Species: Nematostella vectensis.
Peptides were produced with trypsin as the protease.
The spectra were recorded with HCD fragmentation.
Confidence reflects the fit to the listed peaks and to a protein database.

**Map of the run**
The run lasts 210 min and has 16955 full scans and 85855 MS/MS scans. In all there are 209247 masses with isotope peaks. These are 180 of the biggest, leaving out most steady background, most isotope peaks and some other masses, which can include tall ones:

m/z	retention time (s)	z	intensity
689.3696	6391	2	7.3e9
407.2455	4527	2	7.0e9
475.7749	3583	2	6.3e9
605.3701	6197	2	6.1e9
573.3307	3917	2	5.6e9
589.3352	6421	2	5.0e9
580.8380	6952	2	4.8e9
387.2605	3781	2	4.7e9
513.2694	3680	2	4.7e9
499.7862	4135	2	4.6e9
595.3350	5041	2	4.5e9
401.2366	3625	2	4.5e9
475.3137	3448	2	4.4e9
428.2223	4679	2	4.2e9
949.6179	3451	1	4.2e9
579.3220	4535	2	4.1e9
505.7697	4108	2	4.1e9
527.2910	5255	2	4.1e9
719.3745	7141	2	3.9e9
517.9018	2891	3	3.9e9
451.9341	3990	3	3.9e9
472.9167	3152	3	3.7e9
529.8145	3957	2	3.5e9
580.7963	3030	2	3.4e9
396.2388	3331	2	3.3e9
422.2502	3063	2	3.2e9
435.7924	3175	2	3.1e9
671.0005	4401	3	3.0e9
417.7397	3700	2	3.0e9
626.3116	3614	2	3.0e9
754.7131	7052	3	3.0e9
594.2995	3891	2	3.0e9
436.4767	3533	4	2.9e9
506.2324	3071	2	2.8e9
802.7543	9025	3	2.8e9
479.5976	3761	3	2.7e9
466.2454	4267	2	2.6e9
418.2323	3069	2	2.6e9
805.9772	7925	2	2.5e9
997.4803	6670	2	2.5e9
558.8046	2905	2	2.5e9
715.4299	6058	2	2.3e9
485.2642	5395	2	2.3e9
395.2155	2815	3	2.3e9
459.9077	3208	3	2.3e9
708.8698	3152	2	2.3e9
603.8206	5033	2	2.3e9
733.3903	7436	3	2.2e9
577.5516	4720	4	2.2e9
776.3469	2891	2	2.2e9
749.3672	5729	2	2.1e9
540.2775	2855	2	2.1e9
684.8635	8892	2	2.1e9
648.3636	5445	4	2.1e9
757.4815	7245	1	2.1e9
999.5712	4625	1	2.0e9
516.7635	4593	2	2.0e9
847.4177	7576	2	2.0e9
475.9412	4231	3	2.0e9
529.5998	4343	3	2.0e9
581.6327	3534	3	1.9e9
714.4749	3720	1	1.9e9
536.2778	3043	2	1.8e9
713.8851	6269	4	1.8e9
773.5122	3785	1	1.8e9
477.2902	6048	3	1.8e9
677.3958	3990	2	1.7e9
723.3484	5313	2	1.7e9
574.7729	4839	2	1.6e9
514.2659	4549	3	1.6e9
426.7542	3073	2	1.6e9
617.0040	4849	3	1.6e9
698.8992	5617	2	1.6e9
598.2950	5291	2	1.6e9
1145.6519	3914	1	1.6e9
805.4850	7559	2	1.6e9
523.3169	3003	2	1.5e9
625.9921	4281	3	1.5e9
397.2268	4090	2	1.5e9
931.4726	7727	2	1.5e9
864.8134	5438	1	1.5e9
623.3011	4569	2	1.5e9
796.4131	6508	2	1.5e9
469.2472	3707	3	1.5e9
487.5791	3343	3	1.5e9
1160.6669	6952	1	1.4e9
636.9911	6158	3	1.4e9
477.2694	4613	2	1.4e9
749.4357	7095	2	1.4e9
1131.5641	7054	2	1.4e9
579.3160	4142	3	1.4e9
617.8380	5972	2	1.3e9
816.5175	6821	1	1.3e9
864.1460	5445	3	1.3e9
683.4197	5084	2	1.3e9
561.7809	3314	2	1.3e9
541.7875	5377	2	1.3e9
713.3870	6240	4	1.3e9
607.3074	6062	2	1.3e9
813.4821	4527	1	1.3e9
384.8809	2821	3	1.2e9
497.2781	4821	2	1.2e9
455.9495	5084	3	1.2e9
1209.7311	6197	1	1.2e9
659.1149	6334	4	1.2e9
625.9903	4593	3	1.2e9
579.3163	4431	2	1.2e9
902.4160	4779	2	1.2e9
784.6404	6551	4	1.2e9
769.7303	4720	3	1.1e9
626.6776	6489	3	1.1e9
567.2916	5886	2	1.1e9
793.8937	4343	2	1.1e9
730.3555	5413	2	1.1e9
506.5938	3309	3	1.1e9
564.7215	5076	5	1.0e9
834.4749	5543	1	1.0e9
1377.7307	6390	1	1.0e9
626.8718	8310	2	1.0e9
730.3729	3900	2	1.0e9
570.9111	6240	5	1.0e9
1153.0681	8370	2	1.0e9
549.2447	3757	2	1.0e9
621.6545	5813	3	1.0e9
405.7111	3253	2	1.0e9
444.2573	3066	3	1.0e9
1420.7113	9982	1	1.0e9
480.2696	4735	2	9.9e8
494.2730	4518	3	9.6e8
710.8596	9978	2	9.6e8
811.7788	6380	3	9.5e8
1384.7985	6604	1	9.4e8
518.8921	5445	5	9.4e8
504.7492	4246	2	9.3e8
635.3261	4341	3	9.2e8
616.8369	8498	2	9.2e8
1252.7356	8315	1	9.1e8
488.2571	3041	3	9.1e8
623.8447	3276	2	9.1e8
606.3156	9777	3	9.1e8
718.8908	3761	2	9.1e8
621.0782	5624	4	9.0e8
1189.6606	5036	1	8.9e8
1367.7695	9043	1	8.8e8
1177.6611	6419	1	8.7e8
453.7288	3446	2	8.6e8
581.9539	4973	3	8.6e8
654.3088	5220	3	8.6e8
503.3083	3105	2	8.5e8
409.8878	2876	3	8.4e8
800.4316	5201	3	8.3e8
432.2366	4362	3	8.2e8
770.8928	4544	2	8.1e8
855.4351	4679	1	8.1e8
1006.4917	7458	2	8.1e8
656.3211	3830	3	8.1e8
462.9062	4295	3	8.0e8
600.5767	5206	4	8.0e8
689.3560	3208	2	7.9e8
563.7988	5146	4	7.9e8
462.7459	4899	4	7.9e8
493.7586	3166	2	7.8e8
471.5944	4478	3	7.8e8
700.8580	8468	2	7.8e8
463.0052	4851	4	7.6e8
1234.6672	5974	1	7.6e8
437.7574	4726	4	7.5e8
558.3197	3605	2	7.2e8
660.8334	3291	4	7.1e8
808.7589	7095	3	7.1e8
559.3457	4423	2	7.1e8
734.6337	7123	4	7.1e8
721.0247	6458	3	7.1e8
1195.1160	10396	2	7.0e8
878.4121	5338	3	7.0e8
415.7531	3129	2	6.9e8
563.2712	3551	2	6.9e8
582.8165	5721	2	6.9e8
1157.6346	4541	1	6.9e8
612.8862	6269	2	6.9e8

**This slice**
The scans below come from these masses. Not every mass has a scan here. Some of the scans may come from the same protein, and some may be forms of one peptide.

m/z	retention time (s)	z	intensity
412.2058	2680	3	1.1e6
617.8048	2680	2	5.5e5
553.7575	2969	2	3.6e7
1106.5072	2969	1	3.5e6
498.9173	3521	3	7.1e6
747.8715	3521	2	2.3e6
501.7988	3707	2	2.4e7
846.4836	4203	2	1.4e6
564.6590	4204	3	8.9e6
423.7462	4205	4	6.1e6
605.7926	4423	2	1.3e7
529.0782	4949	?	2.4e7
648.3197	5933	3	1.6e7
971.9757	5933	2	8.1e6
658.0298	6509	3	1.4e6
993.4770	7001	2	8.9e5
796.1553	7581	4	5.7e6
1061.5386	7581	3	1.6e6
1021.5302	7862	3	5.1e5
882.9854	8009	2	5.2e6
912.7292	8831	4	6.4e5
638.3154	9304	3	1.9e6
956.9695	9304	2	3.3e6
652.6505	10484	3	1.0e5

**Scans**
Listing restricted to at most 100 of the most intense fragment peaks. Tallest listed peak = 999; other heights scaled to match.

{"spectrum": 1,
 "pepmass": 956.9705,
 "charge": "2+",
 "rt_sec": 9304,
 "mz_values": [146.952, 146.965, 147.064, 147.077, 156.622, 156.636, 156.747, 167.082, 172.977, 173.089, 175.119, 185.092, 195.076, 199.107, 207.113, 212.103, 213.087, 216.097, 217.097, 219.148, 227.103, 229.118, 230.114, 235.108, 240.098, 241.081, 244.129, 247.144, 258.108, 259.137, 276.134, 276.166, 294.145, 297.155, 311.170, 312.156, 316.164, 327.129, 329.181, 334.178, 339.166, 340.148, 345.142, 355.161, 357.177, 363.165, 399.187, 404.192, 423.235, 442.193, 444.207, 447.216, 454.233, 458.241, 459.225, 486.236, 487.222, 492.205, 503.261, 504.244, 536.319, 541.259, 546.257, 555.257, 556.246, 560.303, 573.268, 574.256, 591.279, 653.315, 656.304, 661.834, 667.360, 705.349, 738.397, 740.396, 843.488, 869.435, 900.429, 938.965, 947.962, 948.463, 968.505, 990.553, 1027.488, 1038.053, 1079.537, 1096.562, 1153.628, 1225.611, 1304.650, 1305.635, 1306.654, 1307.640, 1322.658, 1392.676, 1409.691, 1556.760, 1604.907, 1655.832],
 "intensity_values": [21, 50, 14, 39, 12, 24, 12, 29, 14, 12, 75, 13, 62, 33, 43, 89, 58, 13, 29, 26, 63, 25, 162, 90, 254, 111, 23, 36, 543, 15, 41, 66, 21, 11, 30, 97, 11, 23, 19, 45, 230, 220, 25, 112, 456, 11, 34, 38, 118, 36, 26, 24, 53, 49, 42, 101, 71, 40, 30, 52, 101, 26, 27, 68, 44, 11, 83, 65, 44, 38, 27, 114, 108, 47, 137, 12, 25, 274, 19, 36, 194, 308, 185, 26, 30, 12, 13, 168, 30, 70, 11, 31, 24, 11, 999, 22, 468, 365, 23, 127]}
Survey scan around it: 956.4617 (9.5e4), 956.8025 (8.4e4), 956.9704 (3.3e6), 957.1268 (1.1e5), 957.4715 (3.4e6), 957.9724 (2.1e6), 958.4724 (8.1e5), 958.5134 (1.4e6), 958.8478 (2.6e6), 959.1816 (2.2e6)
Fragment ions: 175.12 = y1 +R | 276.17 = y2 +T | 423.24 = y3 +F | 536.32 = y4 +L | 667.36 = y5 +M | 738.40 = y6 +A | 869.44 = y7 +M | 968.51 = y8 +V | 1096.56 = y9 +Q | 1225.61 = y10 +E | 1322.66 = y11 +P | 661.83 = y11(2+) | 1409.69 = y12 +S | 705.35 = y12(2+) | 1556.76 = y13 +F | 1655.83 = y14 +V | 258.11 = b2 +QE | 357.18 = b3 +V | 504.24 = b4 +F | 591.28 = b5 +S | 259.14 = y2-NH3 | 1079.54 = y9-NH3 | 1304.65 = y11-H2O | 1305.64 = y11-NH3 | 653.32 = y11-NH3(2+) | 1392.68 = y12-NH3 | 240.10 = b2-H2O | 241.08 = b2-NH3 | 339.17 = b3-H2O | 340.15 = b3-NH3 | 486.24 = b4-H2O | 487.22 = b4-NH3 | 573.27 = b5-H2O | 574.26 = b5-NH3 | 230.11 = a2 | 329.18 = a3 | 947.96 = prec-H2O(2+) | 948.46 = prec-NH3(2+) | 167.08 = internal SP-H2O | 185.09 = internal SP | 199.11 = internal PE-CO | 207.11 = internal FS-CO | 217.10 = internal FS-H2O | 219.15 = internal VF-CO | 227.10 = internal PE | 229.12 = internal EV | 235.11 = internal FS | 247.14 = internal VF | 316.16 = internal VFS-H2O | 334.18 = internal VFS | 355.16 = internal PEQ | 442.19 = internal SPEQ | 454.23 = internal PEQV | 656.30 = internal PEQVMA
Best candidate: QEVFSPEQVMAMLFTR [almost certain]

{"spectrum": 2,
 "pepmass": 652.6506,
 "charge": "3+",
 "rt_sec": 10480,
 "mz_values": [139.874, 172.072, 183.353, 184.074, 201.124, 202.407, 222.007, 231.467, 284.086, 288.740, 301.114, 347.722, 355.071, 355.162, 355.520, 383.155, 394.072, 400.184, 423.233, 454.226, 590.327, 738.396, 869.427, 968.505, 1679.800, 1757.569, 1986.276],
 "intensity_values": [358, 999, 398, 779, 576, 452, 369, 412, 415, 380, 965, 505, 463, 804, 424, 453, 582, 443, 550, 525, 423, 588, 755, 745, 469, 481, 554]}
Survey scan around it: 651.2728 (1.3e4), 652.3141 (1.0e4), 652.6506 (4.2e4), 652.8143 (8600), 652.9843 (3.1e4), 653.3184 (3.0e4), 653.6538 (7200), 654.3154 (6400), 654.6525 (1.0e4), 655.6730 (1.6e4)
Fragment ions: 423.23 = y3 +FTR | 738.40 = y6 +AML | 869.43 = y7 +M | 968.51 = y8 +V | 172.07 = b1 +[Carbamyl]-Q | 301.11 = b2 +E | 400.18 = b3 +V | 284.09 = b2-NH3 | 383.16 = b3-NH3 | 355.16 = internal PEQ | 454.23 = internal PEQV
Best candidate: [Carbamyl]-QEVFSPEQVMAMLFTR [about even]

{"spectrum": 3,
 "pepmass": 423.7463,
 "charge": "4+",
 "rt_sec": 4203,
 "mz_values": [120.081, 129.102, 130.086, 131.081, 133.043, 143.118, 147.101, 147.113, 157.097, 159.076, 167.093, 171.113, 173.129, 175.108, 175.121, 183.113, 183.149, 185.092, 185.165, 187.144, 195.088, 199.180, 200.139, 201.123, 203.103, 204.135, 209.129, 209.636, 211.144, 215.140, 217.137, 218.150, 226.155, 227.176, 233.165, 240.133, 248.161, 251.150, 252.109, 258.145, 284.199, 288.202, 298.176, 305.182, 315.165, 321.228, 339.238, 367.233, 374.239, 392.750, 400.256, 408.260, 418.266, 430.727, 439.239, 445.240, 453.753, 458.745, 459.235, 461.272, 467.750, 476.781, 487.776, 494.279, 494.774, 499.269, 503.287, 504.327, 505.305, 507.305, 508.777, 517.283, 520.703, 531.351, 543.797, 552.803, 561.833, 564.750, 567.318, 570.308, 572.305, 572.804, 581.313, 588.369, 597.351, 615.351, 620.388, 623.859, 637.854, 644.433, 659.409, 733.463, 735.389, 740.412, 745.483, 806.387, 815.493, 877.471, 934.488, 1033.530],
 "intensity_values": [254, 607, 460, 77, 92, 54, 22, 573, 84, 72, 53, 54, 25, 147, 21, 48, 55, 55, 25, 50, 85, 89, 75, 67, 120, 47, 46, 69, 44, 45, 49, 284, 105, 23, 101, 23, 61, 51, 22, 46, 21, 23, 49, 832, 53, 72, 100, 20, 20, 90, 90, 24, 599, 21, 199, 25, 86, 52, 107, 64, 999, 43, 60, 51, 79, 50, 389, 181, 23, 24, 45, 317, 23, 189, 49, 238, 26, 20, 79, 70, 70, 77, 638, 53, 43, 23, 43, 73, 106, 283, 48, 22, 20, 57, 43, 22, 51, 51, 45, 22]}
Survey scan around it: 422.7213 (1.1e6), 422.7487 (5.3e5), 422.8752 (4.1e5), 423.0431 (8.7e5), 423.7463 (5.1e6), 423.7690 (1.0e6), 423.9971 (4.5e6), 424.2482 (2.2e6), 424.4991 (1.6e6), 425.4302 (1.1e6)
Fragment ions: 147.11 = y1 +K | 218.15 = y2 +A | 305.18 = y3 +S | 418.27 = y4 +L | 209.64 = y4(2+) | 531.35 = y5 +L | 588.37 = y6 +G | 659.41 = y7 +A | 815.49 = y9 +GV | 476.78 = y10(2+) +H | 561.83 = y12(2+) +IG | 597.35 = y13(2+) +A | 226.16 = b2 +KP | 339.24 = b3 +I | 499.27 = b4 +C[Carbamidomethyl] | 570.31 = b5 +A | 740.41 = b7 +IG | 877.47 = b8 +H | 439.24 = b8(2+) | 934.49 = b9 +G | 467.75 = b9(2+) | 517.28 = b10(2+) +V | 552.80 = b11(2+) +A | 581.31 = b12(2+) +G | 637.85 = b13(2+) +L | 129.10 = y1-H2O | 130.09 = y1-NH3 | 200.14 = y2-H2O | 201.12 = y2-NH3 | 400.26 = y4-H2O | 209.13 = b2-NH3 | 321.23 = b3-H2O | 430.73 = b8-NH3(2+) | 458.75 = b9-H2O(2+) | 459.24 = b9-NH3(2+) | 543.80 = b11-H2O(2+) | 572.31 = b12-H2O(2+) | 572.80 = b12-NH3(2+) | 131.08 = internal SA-CO | 143.12 = internal IG-CO | 157.10 = internal GV | 159.08 = internal SA | 167.09 = internal GH-CO | 171.11 = internal IG | 183.15 = internal PI-CO | 195.09 = internal GH | 199.18 = internal LL-CO | 211.14 = internal PI | 227.18 = internal LL | 252.11 = internal GHG | 284.20 = internal GLL | 133.04 = imm. C(cam)
Best candidate: KPIC[Carbamidomethyl]AIGHGVAGLLSAK [almost certain]

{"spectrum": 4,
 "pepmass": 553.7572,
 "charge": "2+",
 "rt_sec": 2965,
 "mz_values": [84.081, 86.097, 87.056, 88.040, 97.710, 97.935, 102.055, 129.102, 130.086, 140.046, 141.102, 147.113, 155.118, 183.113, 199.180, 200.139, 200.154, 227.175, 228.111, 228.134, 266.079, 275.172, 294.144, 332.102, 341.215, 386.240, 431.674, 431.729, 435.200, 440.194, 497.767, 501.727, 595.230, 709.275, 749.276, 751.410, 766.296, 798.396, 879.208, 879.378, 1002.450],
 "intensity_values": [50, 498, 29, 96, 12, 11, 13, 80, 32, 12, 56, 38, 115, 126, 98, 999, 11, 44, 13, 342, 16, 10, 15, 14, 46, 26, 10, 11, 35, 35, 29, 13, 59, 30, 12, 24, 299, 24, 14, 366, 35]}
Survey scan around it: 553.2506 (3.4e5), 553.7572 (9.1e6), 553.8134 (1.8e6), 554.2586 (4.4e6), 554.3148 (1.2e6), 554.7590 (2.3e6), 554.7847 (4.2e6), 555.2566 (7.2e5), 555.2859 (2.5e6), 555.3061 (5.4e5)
Fragment ions: 147.11 = y1 +K | 275.17 = y2 +Q | 435.20 = y3 +C[Carbamidomethyl] | 595.23 = y4 +C[Carbamidomethyl] | 709.28 = y5 +N | 766.30 = y6 +G | 879.38 = y7 +L | 440.19 = y7(2+) | 228.13 = b2 +NI | 341.22 = b3 +L | 129.10 = y1-H2O | 130.09 = y1-NH3 | 749.28 = y6-NH3 | 87.06 = a1 | 200.14 = a2 | 199.18 = internal IL-CO | 227.18 = internal IL | 332.10 = internal GNC[Carbamidomethyl] | 84.08 = imm. K-NH3 | 86.10 = imm. L/I
Best candidate: NILGNC[Carbamidomethyl]C[Carbamidomethyl]QK [almost certain]

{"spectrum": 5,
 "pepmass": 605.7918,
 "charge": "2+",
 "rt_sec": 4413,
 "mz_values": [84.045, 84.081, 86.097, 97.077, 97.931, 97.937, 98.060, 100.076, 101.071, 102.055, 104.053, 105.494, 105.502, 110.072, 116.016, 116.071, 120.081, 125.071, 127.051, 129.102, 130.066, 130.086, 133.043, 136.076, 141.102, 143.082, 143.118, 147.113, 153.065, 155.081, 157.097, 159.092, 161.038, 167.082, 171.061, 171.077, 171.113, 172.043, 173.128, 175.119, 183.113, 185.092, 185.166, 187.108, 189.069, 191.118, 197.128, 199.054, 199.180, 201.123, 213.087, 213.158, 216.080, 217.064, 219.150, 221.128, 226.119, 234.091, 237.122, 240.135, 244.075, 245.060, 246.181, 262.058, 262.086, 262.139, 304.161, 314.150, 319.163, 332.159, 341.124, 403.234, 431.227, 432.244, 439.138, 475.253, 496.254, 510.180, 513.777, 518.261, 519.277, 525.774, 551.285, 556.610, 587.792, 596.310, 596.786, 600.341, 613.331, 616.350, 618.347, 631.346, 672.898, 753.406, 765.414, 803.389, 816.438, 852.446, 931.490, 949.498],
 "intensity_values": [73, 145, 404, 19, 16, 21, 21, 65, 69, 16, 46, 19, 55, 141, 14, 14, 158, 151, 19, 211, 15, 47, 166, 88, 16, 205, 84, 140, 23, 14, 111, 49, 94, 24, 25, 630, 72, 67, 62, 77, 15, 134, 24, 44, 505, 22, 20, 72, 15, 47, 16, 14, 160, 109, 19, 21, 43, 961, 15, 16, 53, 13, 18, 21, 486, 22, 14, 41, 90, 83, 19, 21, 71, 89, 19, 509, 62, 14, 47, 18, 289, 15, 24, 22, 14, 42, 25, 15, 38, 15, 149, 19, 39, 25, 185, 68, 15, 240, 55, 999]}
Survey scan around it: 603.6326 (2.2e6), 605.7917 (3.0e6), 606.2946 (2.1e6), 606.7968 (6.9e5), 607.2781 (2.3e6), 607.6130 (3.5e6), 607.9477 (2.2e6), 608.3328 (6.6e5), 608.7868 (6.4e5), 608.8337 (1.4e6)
Fragment ions: 147.11 = y1 +K | 262.14 = y2 +D | 319.16 = y3 +G | 432.24 = y4 +L | 519.28 = y5 +S | 618.35 = y6 +V | 765.41 = y7 +F | 852.45 = y8 +S | 949.50 = y9 +P | 475.25 = y9(2+) | 525.77 = y10(2+) +T | 262.09 = b2 +C[Carbamidomethyl]T | 129.10 = y1-H2O | 130.09 = y1-NH3 | 600.34 = y6-H2O | 931.49 = y9-H2O | 244.08 = b2-H2O | 341.12 = b3-H2O | 133.04 = a1 | 234.09 = a2 | 596.79 = prec-H2O(2+) | 143.12 = internal LG-CO | 157.10 = internal PS-CO | 167.08 = internal PS-H2O | 171.11 = internal LG | 173.13 = internal SL-CO | 183.11 = internal SL-H2O | 185.09 = internal PS | 187.11 = internal VS | 201.12 = internal SL | 314.15 = internal PSF-H2O | 332.16 = internal PSF | 431.23 = internal PSFV | 518.26 = internal PSFVS | 631.35 = internal PSFVSL | 84.08 = imm. K-NH3 | 86.10 = imm. L/I | 120.08 = imm. F
Best candidate: C[Carbamidomethyl]TPSFVSLGDK [almost certain]

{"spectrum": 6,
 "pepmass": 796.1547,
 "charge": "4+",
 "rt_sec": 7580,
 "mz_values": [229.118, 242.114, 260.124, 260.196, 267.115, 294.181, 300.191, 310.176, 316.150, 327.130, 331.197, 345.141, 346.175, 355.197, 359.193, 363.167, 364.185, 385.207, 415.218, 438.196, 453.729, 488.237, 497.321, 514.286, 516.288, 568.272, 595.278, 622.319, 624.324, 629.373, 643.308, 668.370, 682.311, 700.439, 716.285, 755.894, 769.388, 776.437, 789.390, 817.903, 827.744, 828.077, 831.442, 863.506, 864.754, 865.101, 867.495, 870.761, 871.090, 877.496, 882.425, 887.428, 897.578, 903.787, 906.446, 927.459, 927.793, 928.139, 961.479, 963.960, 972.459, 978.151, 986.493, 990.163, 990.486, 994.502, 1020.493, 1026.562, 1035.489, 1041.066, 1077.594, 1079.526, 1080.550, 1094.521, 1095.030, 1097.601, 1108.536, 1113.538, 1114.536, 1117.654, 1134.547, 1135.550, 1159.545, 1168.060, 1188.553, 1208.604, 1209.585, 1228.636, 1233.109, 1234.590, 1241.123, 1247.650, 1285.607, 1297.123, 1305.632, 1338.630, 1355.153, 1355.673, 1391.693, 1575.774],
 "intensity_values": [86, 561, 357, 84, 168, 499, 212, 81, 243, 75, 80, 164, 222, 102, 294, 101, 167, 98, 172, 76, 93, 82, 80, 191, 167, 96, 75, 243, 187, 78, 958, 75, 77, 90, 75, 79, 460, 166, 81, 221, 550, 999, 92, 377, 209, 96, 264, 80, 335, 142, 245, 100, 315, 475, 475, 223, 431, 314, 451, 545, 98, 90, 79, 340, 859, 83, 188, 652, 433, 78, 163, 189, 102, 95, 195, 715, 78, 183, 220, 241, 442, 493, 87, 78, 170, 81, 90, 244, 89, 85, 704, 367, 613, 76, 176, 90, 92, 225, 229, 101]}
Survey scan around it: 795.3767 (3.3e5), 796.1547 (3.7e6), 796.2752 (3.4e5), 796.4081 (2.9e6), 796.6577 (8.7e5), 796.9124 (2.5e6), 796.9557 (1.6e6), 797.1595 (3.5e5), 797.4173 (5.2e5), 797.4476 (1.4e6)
Fragment ions: 294.18 = y2 +FK | 622.32 = y5 +AQE | 769.39 = y6 +F | 906.45 = y7 +H | 453.73 = y7(2+) | 1035.49 = y8 +E | 1134.55 = y9 +V | 1247.65 = y10 +L | 624.32 = y10(2+) | 1241.12 = y21(2+) | 827.74 = y21(3+) | 1305.63 = y22(2+) +E | 870.76 = y22(3+) | 903.79 = y23(3+) +V | 927.46 = y24(3+) +A | 990.16 = y26(3+) +ST | 300.19 = b3 +VLS | 1297.12 = y22-NH3(2+) | 242.11 = internal STA-H2O | 260.12 = internal STA | 359.19 = internal STAV | 828.08 = y21(3+) iso1 | 871.09 = y22(3+) iso1 | 927.79 = y24(3+) iso1 | 1135.55 = y9 iso1
Best candidate: VLSTAVEPNLGGRDFDYVLVEHFAQEFK at M+1 [almost certain]

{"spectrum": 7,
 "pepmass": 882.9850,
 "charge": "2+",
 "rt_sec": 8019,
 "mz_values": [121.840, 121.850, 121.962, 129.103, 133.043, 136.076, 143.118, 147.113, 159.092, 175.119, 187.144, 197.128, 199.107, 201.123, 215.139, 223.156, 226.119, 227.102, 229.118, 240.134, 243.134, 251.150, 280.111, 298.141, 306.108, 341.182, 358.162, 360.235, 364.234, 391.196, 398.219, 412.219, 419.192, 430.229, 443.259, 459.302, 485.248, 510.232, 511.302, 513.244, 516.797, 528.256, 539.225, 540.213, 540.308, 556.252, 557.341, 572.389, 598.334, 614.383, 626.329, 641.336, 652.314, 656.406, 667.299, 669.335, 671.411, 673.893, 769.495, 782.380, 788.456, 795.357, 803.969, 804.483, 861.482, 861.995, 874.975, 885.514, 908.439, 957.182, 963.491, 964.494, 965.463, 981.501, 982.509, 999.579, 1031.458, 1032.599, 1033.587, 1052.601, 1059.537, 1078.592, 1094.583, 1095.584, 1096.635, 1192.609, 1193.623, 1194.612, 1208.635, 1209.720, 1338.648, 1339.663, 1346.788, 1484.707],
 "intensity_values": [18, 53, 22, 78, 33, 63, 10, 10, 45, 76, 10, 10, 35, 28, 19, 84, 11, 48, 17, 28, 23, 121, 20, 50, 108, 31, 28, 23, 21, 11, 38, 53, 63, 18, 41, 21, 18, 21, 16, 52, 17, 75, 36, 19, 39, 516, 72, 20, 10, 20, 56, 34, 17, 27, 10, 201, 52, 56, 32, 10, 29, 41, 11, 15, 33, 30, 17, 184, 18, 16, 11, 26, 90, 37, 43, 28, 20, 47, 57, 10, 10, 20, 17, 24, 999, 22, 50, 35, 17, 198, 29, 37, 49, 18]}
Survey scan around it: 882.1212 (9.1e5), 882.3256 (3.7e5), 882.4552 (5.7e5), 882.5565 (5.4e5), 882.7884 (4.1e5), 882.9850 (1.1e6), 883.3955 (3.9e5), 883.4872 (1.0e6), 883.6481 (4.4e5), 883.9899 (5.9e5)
Fragment ions: 175.12 = y1 +R | 557.34 = y5 | 656.41 = y6 +V | 769.50 = y7 +I | 999.58 = y9 +TE | 1096.64 = y10 +P | 1209.72 = y11 +L | 1346.79 = y12 +H | 673.89 = y12(2+) | 803.97 = y14(2+) +FL | 306.11 = b2 +[Carbamyl]-DF | 419.19 = b3 +L | 556.25 = b4 +H | 669.34 = b5 +L | 1208.64 = b10 | 443.26 = y4-NH3 | 540.31 = y5-NH3 | 391.20 = a3 | 528.26 = a4 | 641.34 = a5 | 187.14 = internal TL-CO | 197.13 = internal VP | 199.11 = internal PT | 215.14 = internal TL | 223.16 = internal LH-CO | 243.13 = internal EI | 251.15 = internal LH | 364.23 = internal LHL | 398.22 = internal FLH | 511.30 = internal FLHL
Best candidate: [Carbamyl]-DFLHLPTEIVPATLR [highly likely]

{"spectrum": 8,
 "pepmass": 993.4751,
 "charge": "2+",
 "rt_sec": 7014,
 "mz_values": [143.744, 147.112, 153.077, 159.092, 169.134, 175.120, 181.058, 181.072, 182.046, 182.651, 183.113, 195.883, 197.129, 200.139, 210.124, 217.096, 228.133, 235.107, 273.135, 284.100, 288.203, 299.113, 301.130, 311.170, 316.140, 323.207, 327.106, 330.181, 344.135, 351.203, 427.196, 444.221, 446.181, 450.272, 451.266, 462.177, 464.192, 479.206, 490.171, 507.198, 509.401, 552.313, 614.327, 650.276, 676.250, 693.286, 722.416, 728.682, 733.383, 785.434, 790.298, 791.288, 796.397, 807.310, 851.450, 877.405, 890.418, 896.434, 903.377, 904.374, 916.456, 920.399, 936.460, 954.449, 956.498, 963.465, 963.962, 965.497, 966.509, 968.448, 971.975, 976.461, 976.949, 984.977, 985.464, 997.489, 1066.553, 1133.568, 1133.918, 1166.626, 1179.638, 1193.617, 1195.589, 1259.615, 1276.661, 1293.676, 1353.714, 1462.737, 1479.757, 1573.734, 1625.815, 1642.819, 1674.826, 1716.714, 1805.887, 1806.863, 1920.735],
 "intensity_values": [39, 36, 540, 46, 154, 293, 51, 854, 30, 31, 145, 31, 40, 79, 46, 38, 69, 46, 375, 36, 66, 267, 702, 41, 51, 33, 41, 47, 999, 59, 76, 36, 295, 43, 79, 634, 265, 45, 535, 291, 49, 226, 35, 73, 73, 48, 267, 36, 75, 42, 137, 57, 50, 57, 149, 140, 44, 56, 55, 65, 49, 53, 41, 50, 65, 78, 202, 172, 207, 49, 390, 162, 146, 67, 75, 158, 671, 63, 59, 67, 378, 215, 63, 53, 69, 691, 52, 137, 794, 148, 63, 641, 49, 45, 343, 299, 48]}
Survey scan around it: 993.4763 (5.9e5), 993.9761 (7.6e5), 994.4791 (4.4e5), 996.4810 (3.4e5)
Fragment ions: 175.12 = y1 +R | 288.20 = y2 +L | 451.27 = y3 +Y | 552.31 = y4 +T | 722.42 = y6 +GI | 851.45 = y7 +E | 965.50 = y8 +N | 1066.55 = y9 +T | 1179.64 = y10 +L | 1293.68 = y11 +N | 1479.76 = y12 +W | 1642.82 = y13 +Y | 1805.89 = y14 +Y | 181.07 = b1 +[Carbamyl]-H | 344.14 = b2 +Y | 507.20 = b3 +Y | 693.29 = b4 +W | 807.31 = b5 +N | 920.40 = b6 +L | 1276.66 = y11-NH3 | 1462.74 = y12-NH3 | 790.30 = b5-NH3 | 903.38 = b6-NH3 | 153.08 = a1 | 316.14 = a2 | 479.21 = a3 | 200.14 = internal NL-CO | 228.13 = internal NL | 273.14 = internal WN-CO | 301.13 = internal WN | 464.19 = internal YWN | 159.09 = imm. W
Best candidate: [Carbamyl]-HYYWNLTNEGITYLR [highly likely]

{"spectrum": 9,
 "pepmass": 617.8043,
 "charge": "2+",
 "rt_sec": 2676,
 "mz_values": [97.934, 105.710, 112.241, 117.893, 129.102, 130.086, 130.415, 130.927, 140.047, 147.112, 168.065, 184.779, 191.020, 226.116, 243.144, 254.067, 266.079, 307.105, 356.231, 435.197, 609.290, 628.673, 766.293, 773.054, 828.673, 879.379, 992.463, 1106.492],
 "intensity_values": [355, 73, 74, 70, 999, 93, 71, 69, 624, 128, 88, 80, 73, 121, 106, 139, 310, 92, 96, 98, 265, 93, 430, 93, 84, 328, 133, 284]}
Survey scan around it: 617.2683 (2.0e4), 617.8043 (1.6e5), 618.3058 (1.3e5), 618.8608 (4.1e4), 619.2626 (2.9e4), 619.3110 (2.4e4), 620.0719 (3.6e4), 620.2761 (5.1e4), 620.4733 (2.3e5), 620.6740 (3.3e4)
Compared with scan 4, the neutral mass is about 128.09 Da heavier. Shared peaks include scan 4's y1, y3, y6 and y7. Moved by the same mass: scan 4's b2 to 356.23 (b3 here).
Fragment ions: 147.11 = y1 +K | 435.20 = y3 +C[Carbamidomethyl]Q | 766.29 = y6 +GNC[Carbamidomethyl] | 879.38 = y7 +L | 992.46 = y8 +I | 1106.49 = y9 +N | 243.14 = b2 +KN | 356.23 = b3 +I | 129.10 = y1-H2O | 130.09 = y1-NH3 | 226.12 = b2-NH3 | 609.29 = prec-NH3(2+)
Best candidate: KNILGNC[Carbamidomethyl]C[Carbamidomethyl]QK [almost certain]

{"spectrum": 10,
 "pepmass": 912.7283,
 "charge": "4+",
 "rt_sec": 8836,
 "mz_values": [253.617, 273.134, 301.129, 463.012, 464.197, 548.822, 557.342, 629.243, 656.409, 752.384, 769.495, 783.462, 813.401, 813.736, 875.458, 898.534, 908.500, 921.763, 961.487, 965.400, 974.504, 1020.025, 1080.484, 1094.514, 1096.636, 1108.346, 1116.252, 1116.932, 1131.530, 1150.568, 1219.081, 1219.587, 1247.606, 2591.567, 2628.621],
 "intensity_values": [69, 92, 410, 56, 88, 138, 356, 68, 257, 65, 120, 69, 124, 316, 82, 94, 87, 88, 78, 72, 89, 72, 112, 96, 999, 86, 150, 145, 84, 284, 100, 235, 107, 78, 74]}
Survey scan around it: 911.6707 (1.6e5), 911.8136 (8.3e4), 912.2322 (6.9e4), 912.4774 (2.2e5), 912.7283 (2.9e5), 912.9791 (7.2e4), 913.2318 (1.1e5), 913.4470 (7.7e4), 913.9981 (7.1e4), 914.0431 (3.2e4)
Fragment ions: 557.34 = y5 | 656.41 = y6 +V | 769.50 = y7 +I | 898.53 = y8 +E | 1096.64 = y10 +PT | 548.82 = y10(2+) | 301.13 = b2 +HY | 464.20 = b3 +Y | 1150.57 = b18(2+) | 1219.08 = b19(2+) +H | 273.13 = a2 | 1219.59 = b19(2+) iso1
Best candidate: HYYWNLTNEGITYLRDFLHLPTEIVPATLR at M+2 [more likely than not] / HYYWNLTN[Deamidated]EGITYLRDFLHLPTEIVPATLR at M+1 [less likely] / HYYWN[Deamidated]LTNEGITYLRDFLHLPTEIVPATLR at M+1 [less likely]

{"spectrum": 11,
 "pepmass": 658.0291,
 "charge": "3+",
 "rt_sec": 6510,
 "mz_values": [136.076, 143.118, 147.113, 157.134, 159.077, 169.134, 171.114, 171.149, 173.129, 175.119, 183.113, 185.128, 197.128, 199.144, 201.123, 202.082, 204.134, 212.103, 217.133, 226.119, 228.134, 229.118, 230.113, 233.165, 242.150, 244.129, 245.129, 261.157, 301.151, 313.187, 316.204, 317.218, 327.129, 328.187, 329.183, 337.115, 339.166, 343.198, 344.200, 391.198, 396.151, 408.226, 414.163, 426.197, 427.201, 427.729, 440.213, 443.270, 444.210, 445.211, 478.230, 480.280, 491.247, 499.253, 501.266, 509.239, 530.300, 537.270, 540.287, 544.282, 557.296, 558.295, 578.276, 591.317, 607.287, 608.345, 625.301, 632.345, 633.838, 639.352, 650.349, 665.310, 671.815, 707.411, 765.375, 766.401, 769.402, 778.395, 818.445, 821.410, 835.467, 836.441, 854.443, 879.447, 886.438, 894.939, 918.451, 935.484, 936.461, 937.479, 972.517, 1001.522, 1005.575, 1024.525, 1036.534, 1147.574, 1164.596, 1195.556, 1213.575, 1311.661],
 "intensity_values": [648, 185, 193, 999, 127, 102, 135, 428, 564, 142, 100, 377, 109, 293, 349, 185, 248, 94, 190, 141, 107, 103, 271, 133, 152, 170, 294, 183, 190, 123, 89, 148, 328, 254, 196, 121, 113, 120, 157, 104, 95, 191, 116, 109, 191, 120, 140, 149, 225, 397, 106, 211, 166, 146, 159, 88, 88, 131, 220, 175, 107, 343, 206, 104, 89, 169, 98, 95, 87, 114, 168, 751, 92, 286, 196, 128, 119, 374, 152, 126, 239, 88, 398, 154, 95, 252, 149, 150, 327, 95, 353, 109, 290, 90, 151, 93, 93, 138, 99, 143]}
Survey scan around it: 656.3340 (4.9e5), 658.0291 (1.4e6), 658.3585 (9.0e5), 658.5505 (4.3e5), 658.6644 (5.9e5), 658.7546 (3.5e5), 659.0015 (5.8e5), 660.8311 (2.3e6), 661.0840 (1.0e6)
Fragment ions: 147.11 = y1 +K | 204.13 = y2 +G | 317.22 = y3 +L | 480.28 = y4 +Y | 608.35 = y5 +Q | 707.41 = y6 +V | 835.47 = y7 +Q | 1005.58 = y9 +GI | 766.40 = y14(2+) | 199.14 = b2 +VV | 328.19 = b3 +E | 1024.53 = b10 | 591.32 = y5-NH3 | 818.45 = y7-NH3 | 171.15 = a2 | 136.08 = imm. Y
Best candidate: VVELPNDSIGIQVQYLGK [almost certain]
Apparently also in the isolation window: SLSNVLFGGYGTLSSGTGEK, 3+, precursor 658.66. Ions: 201.12 = b2 | 491.25 = y5 | 501.27 = b5 | 578.28 = y6 | 665.31 = y7 | 778.40 = y8 | 879.45 = y9 | 936.46 = y10 | 1213.58 = y13

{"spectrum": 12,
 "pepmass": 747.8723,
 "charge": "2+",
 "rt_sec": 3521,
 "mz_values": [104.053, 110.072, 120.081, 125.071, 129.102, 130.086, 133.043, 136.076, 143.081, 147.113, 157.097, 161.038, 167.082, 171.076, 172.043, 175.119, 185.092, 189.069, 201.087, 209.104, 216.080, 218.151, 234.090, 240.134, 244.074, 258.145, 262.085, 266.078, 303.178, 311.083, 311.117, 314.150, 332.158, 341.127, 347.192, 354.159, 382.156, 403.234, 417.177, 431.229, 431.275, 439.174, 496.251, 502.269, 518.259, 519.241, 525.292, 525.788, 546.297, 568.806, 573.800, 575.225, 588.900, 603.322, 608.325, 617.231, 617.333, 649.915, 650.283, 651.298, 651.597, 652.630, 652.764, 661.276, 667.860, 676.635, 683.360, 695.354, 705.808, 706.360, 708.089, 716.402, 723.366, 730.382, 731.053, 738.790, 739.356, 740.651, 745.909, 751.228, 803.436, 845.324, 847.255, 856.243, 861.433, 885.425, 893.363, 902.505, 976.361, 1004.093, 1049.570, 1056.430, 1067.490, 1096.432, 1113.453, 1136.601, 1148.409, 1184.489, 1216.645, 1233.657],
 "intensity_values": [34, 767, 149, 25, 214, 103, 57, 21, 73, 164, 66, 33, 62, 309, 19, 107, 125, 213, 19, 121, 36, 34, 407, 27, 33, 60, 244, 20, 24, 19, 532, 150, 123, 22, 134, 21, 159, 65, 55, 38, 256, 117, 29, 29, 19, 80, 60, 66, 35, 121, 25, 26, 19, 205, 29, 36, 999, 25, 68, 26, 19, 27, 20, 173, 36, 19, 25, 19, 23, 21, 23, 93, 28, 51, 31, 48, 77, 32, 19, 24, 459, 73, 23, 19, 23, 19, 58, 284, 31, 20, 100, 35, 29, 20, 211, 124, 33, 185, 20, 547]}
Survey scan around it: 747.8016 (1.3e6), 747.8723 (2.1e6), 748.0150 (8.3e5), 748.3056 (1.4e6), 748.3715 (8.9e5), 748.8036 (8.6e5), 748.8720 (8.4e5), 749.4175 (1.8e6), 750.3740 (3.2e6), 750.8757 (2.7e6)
Against scan 5, this peptide measures about 284.16 Da heavier. The peaks in common include that scan's b2. Shifted by that mass: that scan's y1 to 431.28 (y3 here), y2 to 546.30 (y4 here), y3 to 603.32 (y5 here), y4 to 716.40 (y6 here), y5 to 803.44 (y7 here).
Fragment ions: 175.12 = y1 +R | 303.18 = y2 +Q | 431.28 = y3 +K | 546.30 = y4 +D | 603.32 = y5 +G | 716.40 = y6 +L | 803.44 = y7 +S | 902.51 = y8 +V | 1049.57 = y9 +F | 525.29 = y9(2+) | 1136.60 = y10 +S | 568.81 = y10(2+) | 1233.66 = y11 +P | 617.33 = y11(2+) | 667.86 = y12(2+) +T | 262.09 = b2 +C[Carbamidomethyl]T | 1216.65 = y11-NH3 | 608.33 = y11-H2O(2+) | 244.07 = b2-H2O | 341.13 = b3-H2O | 575.23 = b5-H2O | 133.04 = a1 | 234.09 = a2 | 739.36 = prec-NH3(2+) | 157.10 = internal PS-CO | 167.08 = internal PS-H2O | 185.09 = internal PS | 240.13 = internal SLG-H2O | 258.15 = internal SLG | 314.15 = internal PSF-H2O | 332.16 = internal PSF | 431.23 = internal PSFV | 518.26 = internal PSFVS | 120.08 = imm. F
Best candidate: C[Carbamidomethyl]TPSFVSLGDKQR [almost certain]

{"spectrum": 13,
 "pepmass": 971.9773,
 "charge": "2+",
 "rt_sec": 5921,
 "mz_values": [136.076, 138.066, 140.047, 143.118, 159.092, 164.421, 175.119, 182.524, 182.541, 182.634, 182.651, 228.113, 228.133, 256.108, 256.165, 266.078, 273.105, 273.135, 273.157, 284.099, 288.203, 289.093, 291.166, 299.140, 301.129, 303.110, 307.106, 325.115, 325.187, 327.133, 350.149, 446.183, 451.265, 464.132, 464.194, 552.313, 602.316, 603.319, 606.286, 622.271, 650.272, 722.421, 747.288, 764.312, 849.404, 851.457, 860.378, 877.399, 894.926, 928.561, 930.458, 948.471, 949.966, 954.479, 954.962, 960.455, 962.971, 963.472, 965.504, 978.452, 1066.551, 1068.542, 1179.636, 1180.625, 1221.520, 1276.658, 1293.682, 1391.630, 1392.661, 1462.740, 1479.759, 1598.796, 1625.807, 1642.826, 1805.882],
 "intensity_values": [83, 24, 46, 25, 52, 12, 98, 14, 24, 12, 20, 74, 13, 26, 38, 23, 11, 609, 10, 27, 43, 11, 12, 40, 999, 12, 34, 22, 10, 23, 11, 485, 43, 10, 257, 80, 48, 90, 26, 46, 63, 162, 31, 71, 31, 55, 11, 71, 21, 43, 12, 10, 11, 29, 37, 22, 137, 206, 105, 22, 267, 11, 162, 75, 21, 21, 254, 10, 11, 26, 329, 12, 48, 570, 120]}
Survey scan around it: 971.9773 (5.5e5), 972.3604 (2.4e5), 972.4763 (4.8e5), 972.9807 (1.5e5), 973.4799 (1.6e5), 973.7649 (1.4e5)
Against scan 8, this peptide measures about 43.00 Da lighter. The peaks in common include scan 8's y7, y8, y9, y10, y11, y12, y13 and y14. Moved by the same mass: scan 8's b3 to 464.19, b5 to 764.31, b6 to 877.40.
Fragment ions: 175.12 = y1 +R | 288.20 = y2 +L | 451.27 = y3 +Y | 552.31 = y4 +T | 722.42 = y6 +GI | 851.46 = y7 +E | 965.50 = y8 +N | 1066.55 = y9 +T | 1179.64 = y10 +L | 1293.68 = y11 +N | 1479.76 = y12 +W | 1642.83 = y13 +Y | 1805.88 = y14 +Y | 301.13 = b2 +HY | 464.19 = b3 +Y | 650.27 = b4 +W | 764.31 = b5 +N | 877.40 = b6 +L | 978.45 = b7 +T | 1221.52 = b9 +NE | 1391.63 = b11 +GI | 948.47 = y8-NH3 | 1276.66 = y11-NH3 | 1462.74 = y12-NH3 | 1625.81 = y13-NH3 | 894.93 = y14-NH3(2+) | 446.18 = b3-H2O | 747.29 = b5-NH3 | 860.38 = b6-NH3 | 273.14 = a2 | 849.40 = a6 | 962.97 = prec-H2O(2+) | 963.47 = prec-NH3(2+) | 228.13 = internal NL | 299.14 = internal YY-CO | 327.13 = internal YY | 350.15 = internal YW | 136.08 = imm. Y | 159.09 = imm. W
Best candidate: HYYWNLTNEGITYLR [almost certain]

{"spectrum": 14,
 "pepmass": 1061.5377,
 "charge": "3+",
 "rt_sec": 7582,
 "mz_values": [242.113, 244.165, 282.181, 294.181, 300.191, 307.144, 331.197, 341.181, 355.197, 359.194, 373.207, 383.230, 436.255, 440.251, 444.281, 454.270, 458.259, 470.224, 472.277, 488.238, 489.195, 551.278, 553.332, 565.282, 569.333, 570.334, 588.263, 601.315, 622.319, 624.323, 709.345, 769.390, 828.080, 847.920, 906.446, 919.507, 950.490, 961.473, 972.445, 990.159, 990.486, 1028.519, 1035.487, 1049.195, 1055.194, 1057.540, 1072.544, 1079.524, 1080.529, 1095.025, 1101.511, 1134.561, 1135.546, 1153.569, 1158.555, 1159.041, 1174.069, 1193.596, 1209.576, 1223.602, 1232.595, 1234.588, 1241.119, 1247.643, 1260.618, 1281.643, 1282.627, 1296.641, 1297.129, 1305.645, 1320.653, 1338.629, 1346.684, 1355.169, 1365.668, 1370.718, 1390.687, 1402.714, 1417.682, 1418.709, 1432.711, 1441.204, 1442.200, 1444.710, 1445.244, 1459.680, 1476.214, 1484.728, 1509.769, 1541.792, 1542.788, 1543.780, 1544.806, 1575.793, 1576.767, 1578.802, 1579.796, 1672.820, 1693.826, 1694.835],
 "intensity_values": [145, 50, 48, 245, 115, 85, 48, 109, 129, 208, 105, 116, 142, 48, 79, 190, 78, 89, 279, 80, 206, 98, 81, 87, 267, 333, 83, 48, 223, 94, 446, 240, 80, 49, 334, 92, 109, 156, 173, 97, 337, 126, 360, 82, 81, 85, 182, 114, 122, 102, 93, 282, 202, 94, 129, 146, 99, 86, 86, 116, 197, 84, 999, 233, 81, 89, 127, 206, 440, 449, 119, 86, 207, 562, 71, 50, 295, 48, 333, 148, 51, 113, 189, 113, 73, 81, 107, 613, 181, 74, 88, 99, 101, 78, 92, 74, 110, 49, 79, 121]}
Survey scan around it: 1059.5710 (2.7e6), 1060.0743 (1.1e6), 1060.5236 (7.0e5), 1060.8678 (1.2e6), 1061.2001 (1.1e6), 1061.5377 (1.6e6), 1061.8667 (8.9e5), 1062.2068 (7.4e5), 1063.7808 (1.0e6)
Fragment ions: 294.18 = y2 +FK | 551.28 = y4 +QE | 622.32 = y5 +A | 769.39 = y6 +F | 906.45 = y7 +H | 1035.49 = y8 +E | 1134.56 = y9 +V | 1247.64 = y10 +L | 624.32 = y10(2+) | 1509.77 = y12 +YV | 1241.12 = y21(2+) | 1305.65 = y22(2+) +E | 1355.17 = y23(2+) +V | 1390.69 = y24(2+) +A | 1441.20 = y25(2+) +T | 1484.73 = y26(2+) +S | 990.16 = y26(3+) | 300.19 = b3 +VLS | 472.28 = b5 +TA | 1232.60 = y21-NH3(2+) | 1296.64 = y22-H2O(2+) | 1297.13 = y22-NH3(2+) | 1432.71 = y25-NH3(2+) | 1476.21 = y26-NH3(2+) | 282.18 = b3-H2O | 383.23 = b4-H2O | 454.27 = b5-H2O | 553.33 = b6-H2O | 444.28 = a5 | 1055.19 = prec-NH3(3+) | 359.19 = internal STAV | 373.21 = internal LSTA | 990.49 = y26(3+) iso1
Best candidate: VLSTAVEPNLGGRDFDYVLVEHFAQEFK at M+2 [almost certain]

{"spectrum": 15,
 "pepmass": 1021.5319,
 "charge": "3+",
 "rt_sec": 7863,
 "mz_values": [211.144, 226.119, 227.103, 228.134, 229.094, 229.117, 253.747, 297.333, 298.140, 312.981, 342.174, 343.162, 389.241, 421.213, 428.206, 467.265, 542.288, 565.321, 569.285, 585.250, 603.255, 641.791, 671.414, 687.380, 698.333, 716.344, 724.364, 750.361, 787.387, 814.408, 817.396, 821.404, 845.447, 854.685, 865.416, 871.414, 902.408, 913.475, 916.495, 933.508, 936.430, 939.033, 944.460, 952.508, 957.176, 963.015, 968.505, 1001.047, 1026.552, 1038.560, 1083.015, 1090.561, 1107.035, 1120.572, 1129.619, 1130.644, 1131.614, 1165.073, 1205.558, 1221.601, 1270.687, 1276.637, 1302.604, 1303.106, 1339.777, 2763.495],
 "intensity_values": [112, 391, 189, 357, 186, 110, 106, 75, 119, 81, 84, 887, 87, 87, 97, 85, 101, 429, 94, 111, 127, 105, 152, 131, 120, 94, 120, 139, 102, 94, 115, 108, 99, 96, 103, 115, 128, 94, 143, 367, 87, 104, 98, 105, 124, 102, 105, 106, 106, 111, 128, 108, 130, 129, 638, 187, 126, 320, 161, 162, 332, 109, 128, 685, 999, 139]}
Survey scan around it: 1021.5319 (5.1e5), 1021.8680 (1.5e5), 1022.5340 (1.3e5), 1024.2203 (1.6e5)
Fragment ions: 687.38 = y7 | 933.51 = y9 +FV | 467.27 = y9(2+) | 1129.62 = y11 +PV | 565.32 = y11(2+) | 1339.78 = y13 +PL | 939.03 = y18(2+) | 603.26 = b6 | 716.34 = b7 +I | 787.39 = b8 +A | 902.41 = b9 +D | 542.29 = y6-NH3 | 916.50 = y9-NH3 | 585.25 = b6-H2O | 698.33 = b7-H2O | 342.17 = internal QAAA
Best candidate: ESADSLIADPDAPQLQAPLPVFVQQAAAAK at M+1 [highly likely]

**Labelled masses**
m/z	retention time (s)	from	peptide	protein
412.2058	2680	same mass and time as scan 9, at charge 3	KNILGNC[Carbamidomethyl]C[Carbamidomethyl]QK	N.vectensis toxin 7 (P0DQR3)
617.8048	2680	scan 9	KNILGNC[Carbamidomethyl]C[Carbamidomethyl]QK	N.vectensis toxin 7 (P0DQR3)
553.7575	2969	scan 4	NILGNC[Carbamidomethyl]C[Carbamidomethyl]QK	N.vectensis toxin 7 (P0DQR3)
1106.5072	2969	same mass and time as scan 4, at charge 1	NILGNC[Carbamidomethyl]C[Carbamidomethyl]QK	N.vectensis toxin 7 (P0DQR3)
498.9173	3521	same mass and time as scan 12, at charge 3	C[Carbamidomethyl]TPSFVSLGDKQR	Uncharacterized protein (A7RFJ9)
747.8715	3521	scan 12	C[Carbamidomethyl]TPSFVSLGDKQR	Uncharacterized protein (A7RFJ9)
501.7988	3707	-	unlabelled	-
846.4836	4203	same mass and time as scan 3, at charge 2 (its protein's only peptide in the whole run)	KPIC[Carbamidomethyl]AIGHGVAGLLSAK	Glutamine amidotransferase-like class 1 domain-containing protein 1 (A7SGS3) (rests on one peptide)
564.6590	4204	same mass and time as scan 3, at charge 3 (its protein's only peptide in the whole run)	KPIC[Carbamidomethyl]AIGHGVAGLLSAK	Glutamine amidotransferase-like class 1 domain-containing protein 1 (A7SGS3) (rests on one peptide)
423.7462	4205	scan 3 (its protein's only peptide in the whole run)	KPIC[Carbamidomethyl]AIGHGVAGLLSAK	Glutamine amidotransferase-like class 1 domain-containing protein 1 (A7SGS3) (rests on one peptide)
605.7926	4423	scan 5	C[Carbamidomethyl]TPSFVSLGDK	Uncharacterized protein (A7RFJ9)
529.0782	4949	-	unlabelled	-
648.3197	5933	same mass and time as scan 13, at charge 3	HYYWNLTNEGITYLR	Plectin/eS10 N-terminal domain-containing protein (A7RLM9)
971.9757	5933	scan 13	HYYWNLTNEGITYLR	Plectin/eS10 N-terminal domain-containing protein (A7RLM9)
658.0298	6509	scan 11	VVELPNDSIGIQVQYLGK	Uncharacterized protein (A7RFJ9)
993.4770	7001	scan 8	[Carbamyl]-HYYWNLTNEGITYLR	Plectin/eS10 N-terminal domain-containing protein (A7RLM9)
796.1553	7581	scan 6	VLSTAVEPNLGGRDFDYVLVEHFAQEFK at M+1	Uncharacterized protein (A7RFJ9)
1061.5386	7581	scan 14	VLSTAVEPNLGGRDFDYVLVEHFAQEFK at M+2	Uncharacterized protein (A7RFJ9)
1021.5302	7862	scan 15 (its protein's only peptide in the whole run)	ESADSLIADPDAPQLQAPLPVFVQQAAAAK at M+1	Armadillo-like helical domain containing protein 1 (A7RJY7) (rests on one peptide)
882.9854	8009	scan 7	[Carbamyl]-DFLHLPTEIVPATLR	Plectin/eS10 N-terminal domain-containing protein (A7RLM9)
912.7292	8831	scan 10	HYYWNLTNEGITYLRDFLHLPTEIVPATLR at M+2 (uncertain)	Plectin/eS10 N-terminal domain-containing protein (A7RLM9)
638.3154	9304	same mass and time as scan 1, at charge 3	QEVFSPEQVMAMLFTR	Uncharacterized protein (A7RFJ9)
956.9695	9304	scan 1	QEVFSPEQVMAMLFTR	Uncharacterized protein (A7RFJ9)
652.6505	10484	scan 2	[Carbamyl]-QEVFSPEQVMAMLFTR (only a guess)	Uncharacterized protein (A7RFJ9), if the peptide is right

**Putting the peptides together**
- Scans 1, 5, 6, 11, 12 and 14: 5 peptides of Uncharacterized protein (NEMVEDRAFT_v1g233881, A7RFJ9). These scans cover residues 34-46, 91-124 and 220-247 of its 843 residues. Scan 2 may belong here too.
- Scans 4 and 9: 2 peptides of N.vectensis toxin 7 (P0DQR3). These scans cover residues 71-80 of its 89 residues.
- Scans 7, 8, 10 and 13: 3 peptides of Plectin/eS10 N-terminal domain-containing protein (NEMVEDRAFT_v1g239161, A7RLM9). These scans cover residues 64-93 of its 166 residues.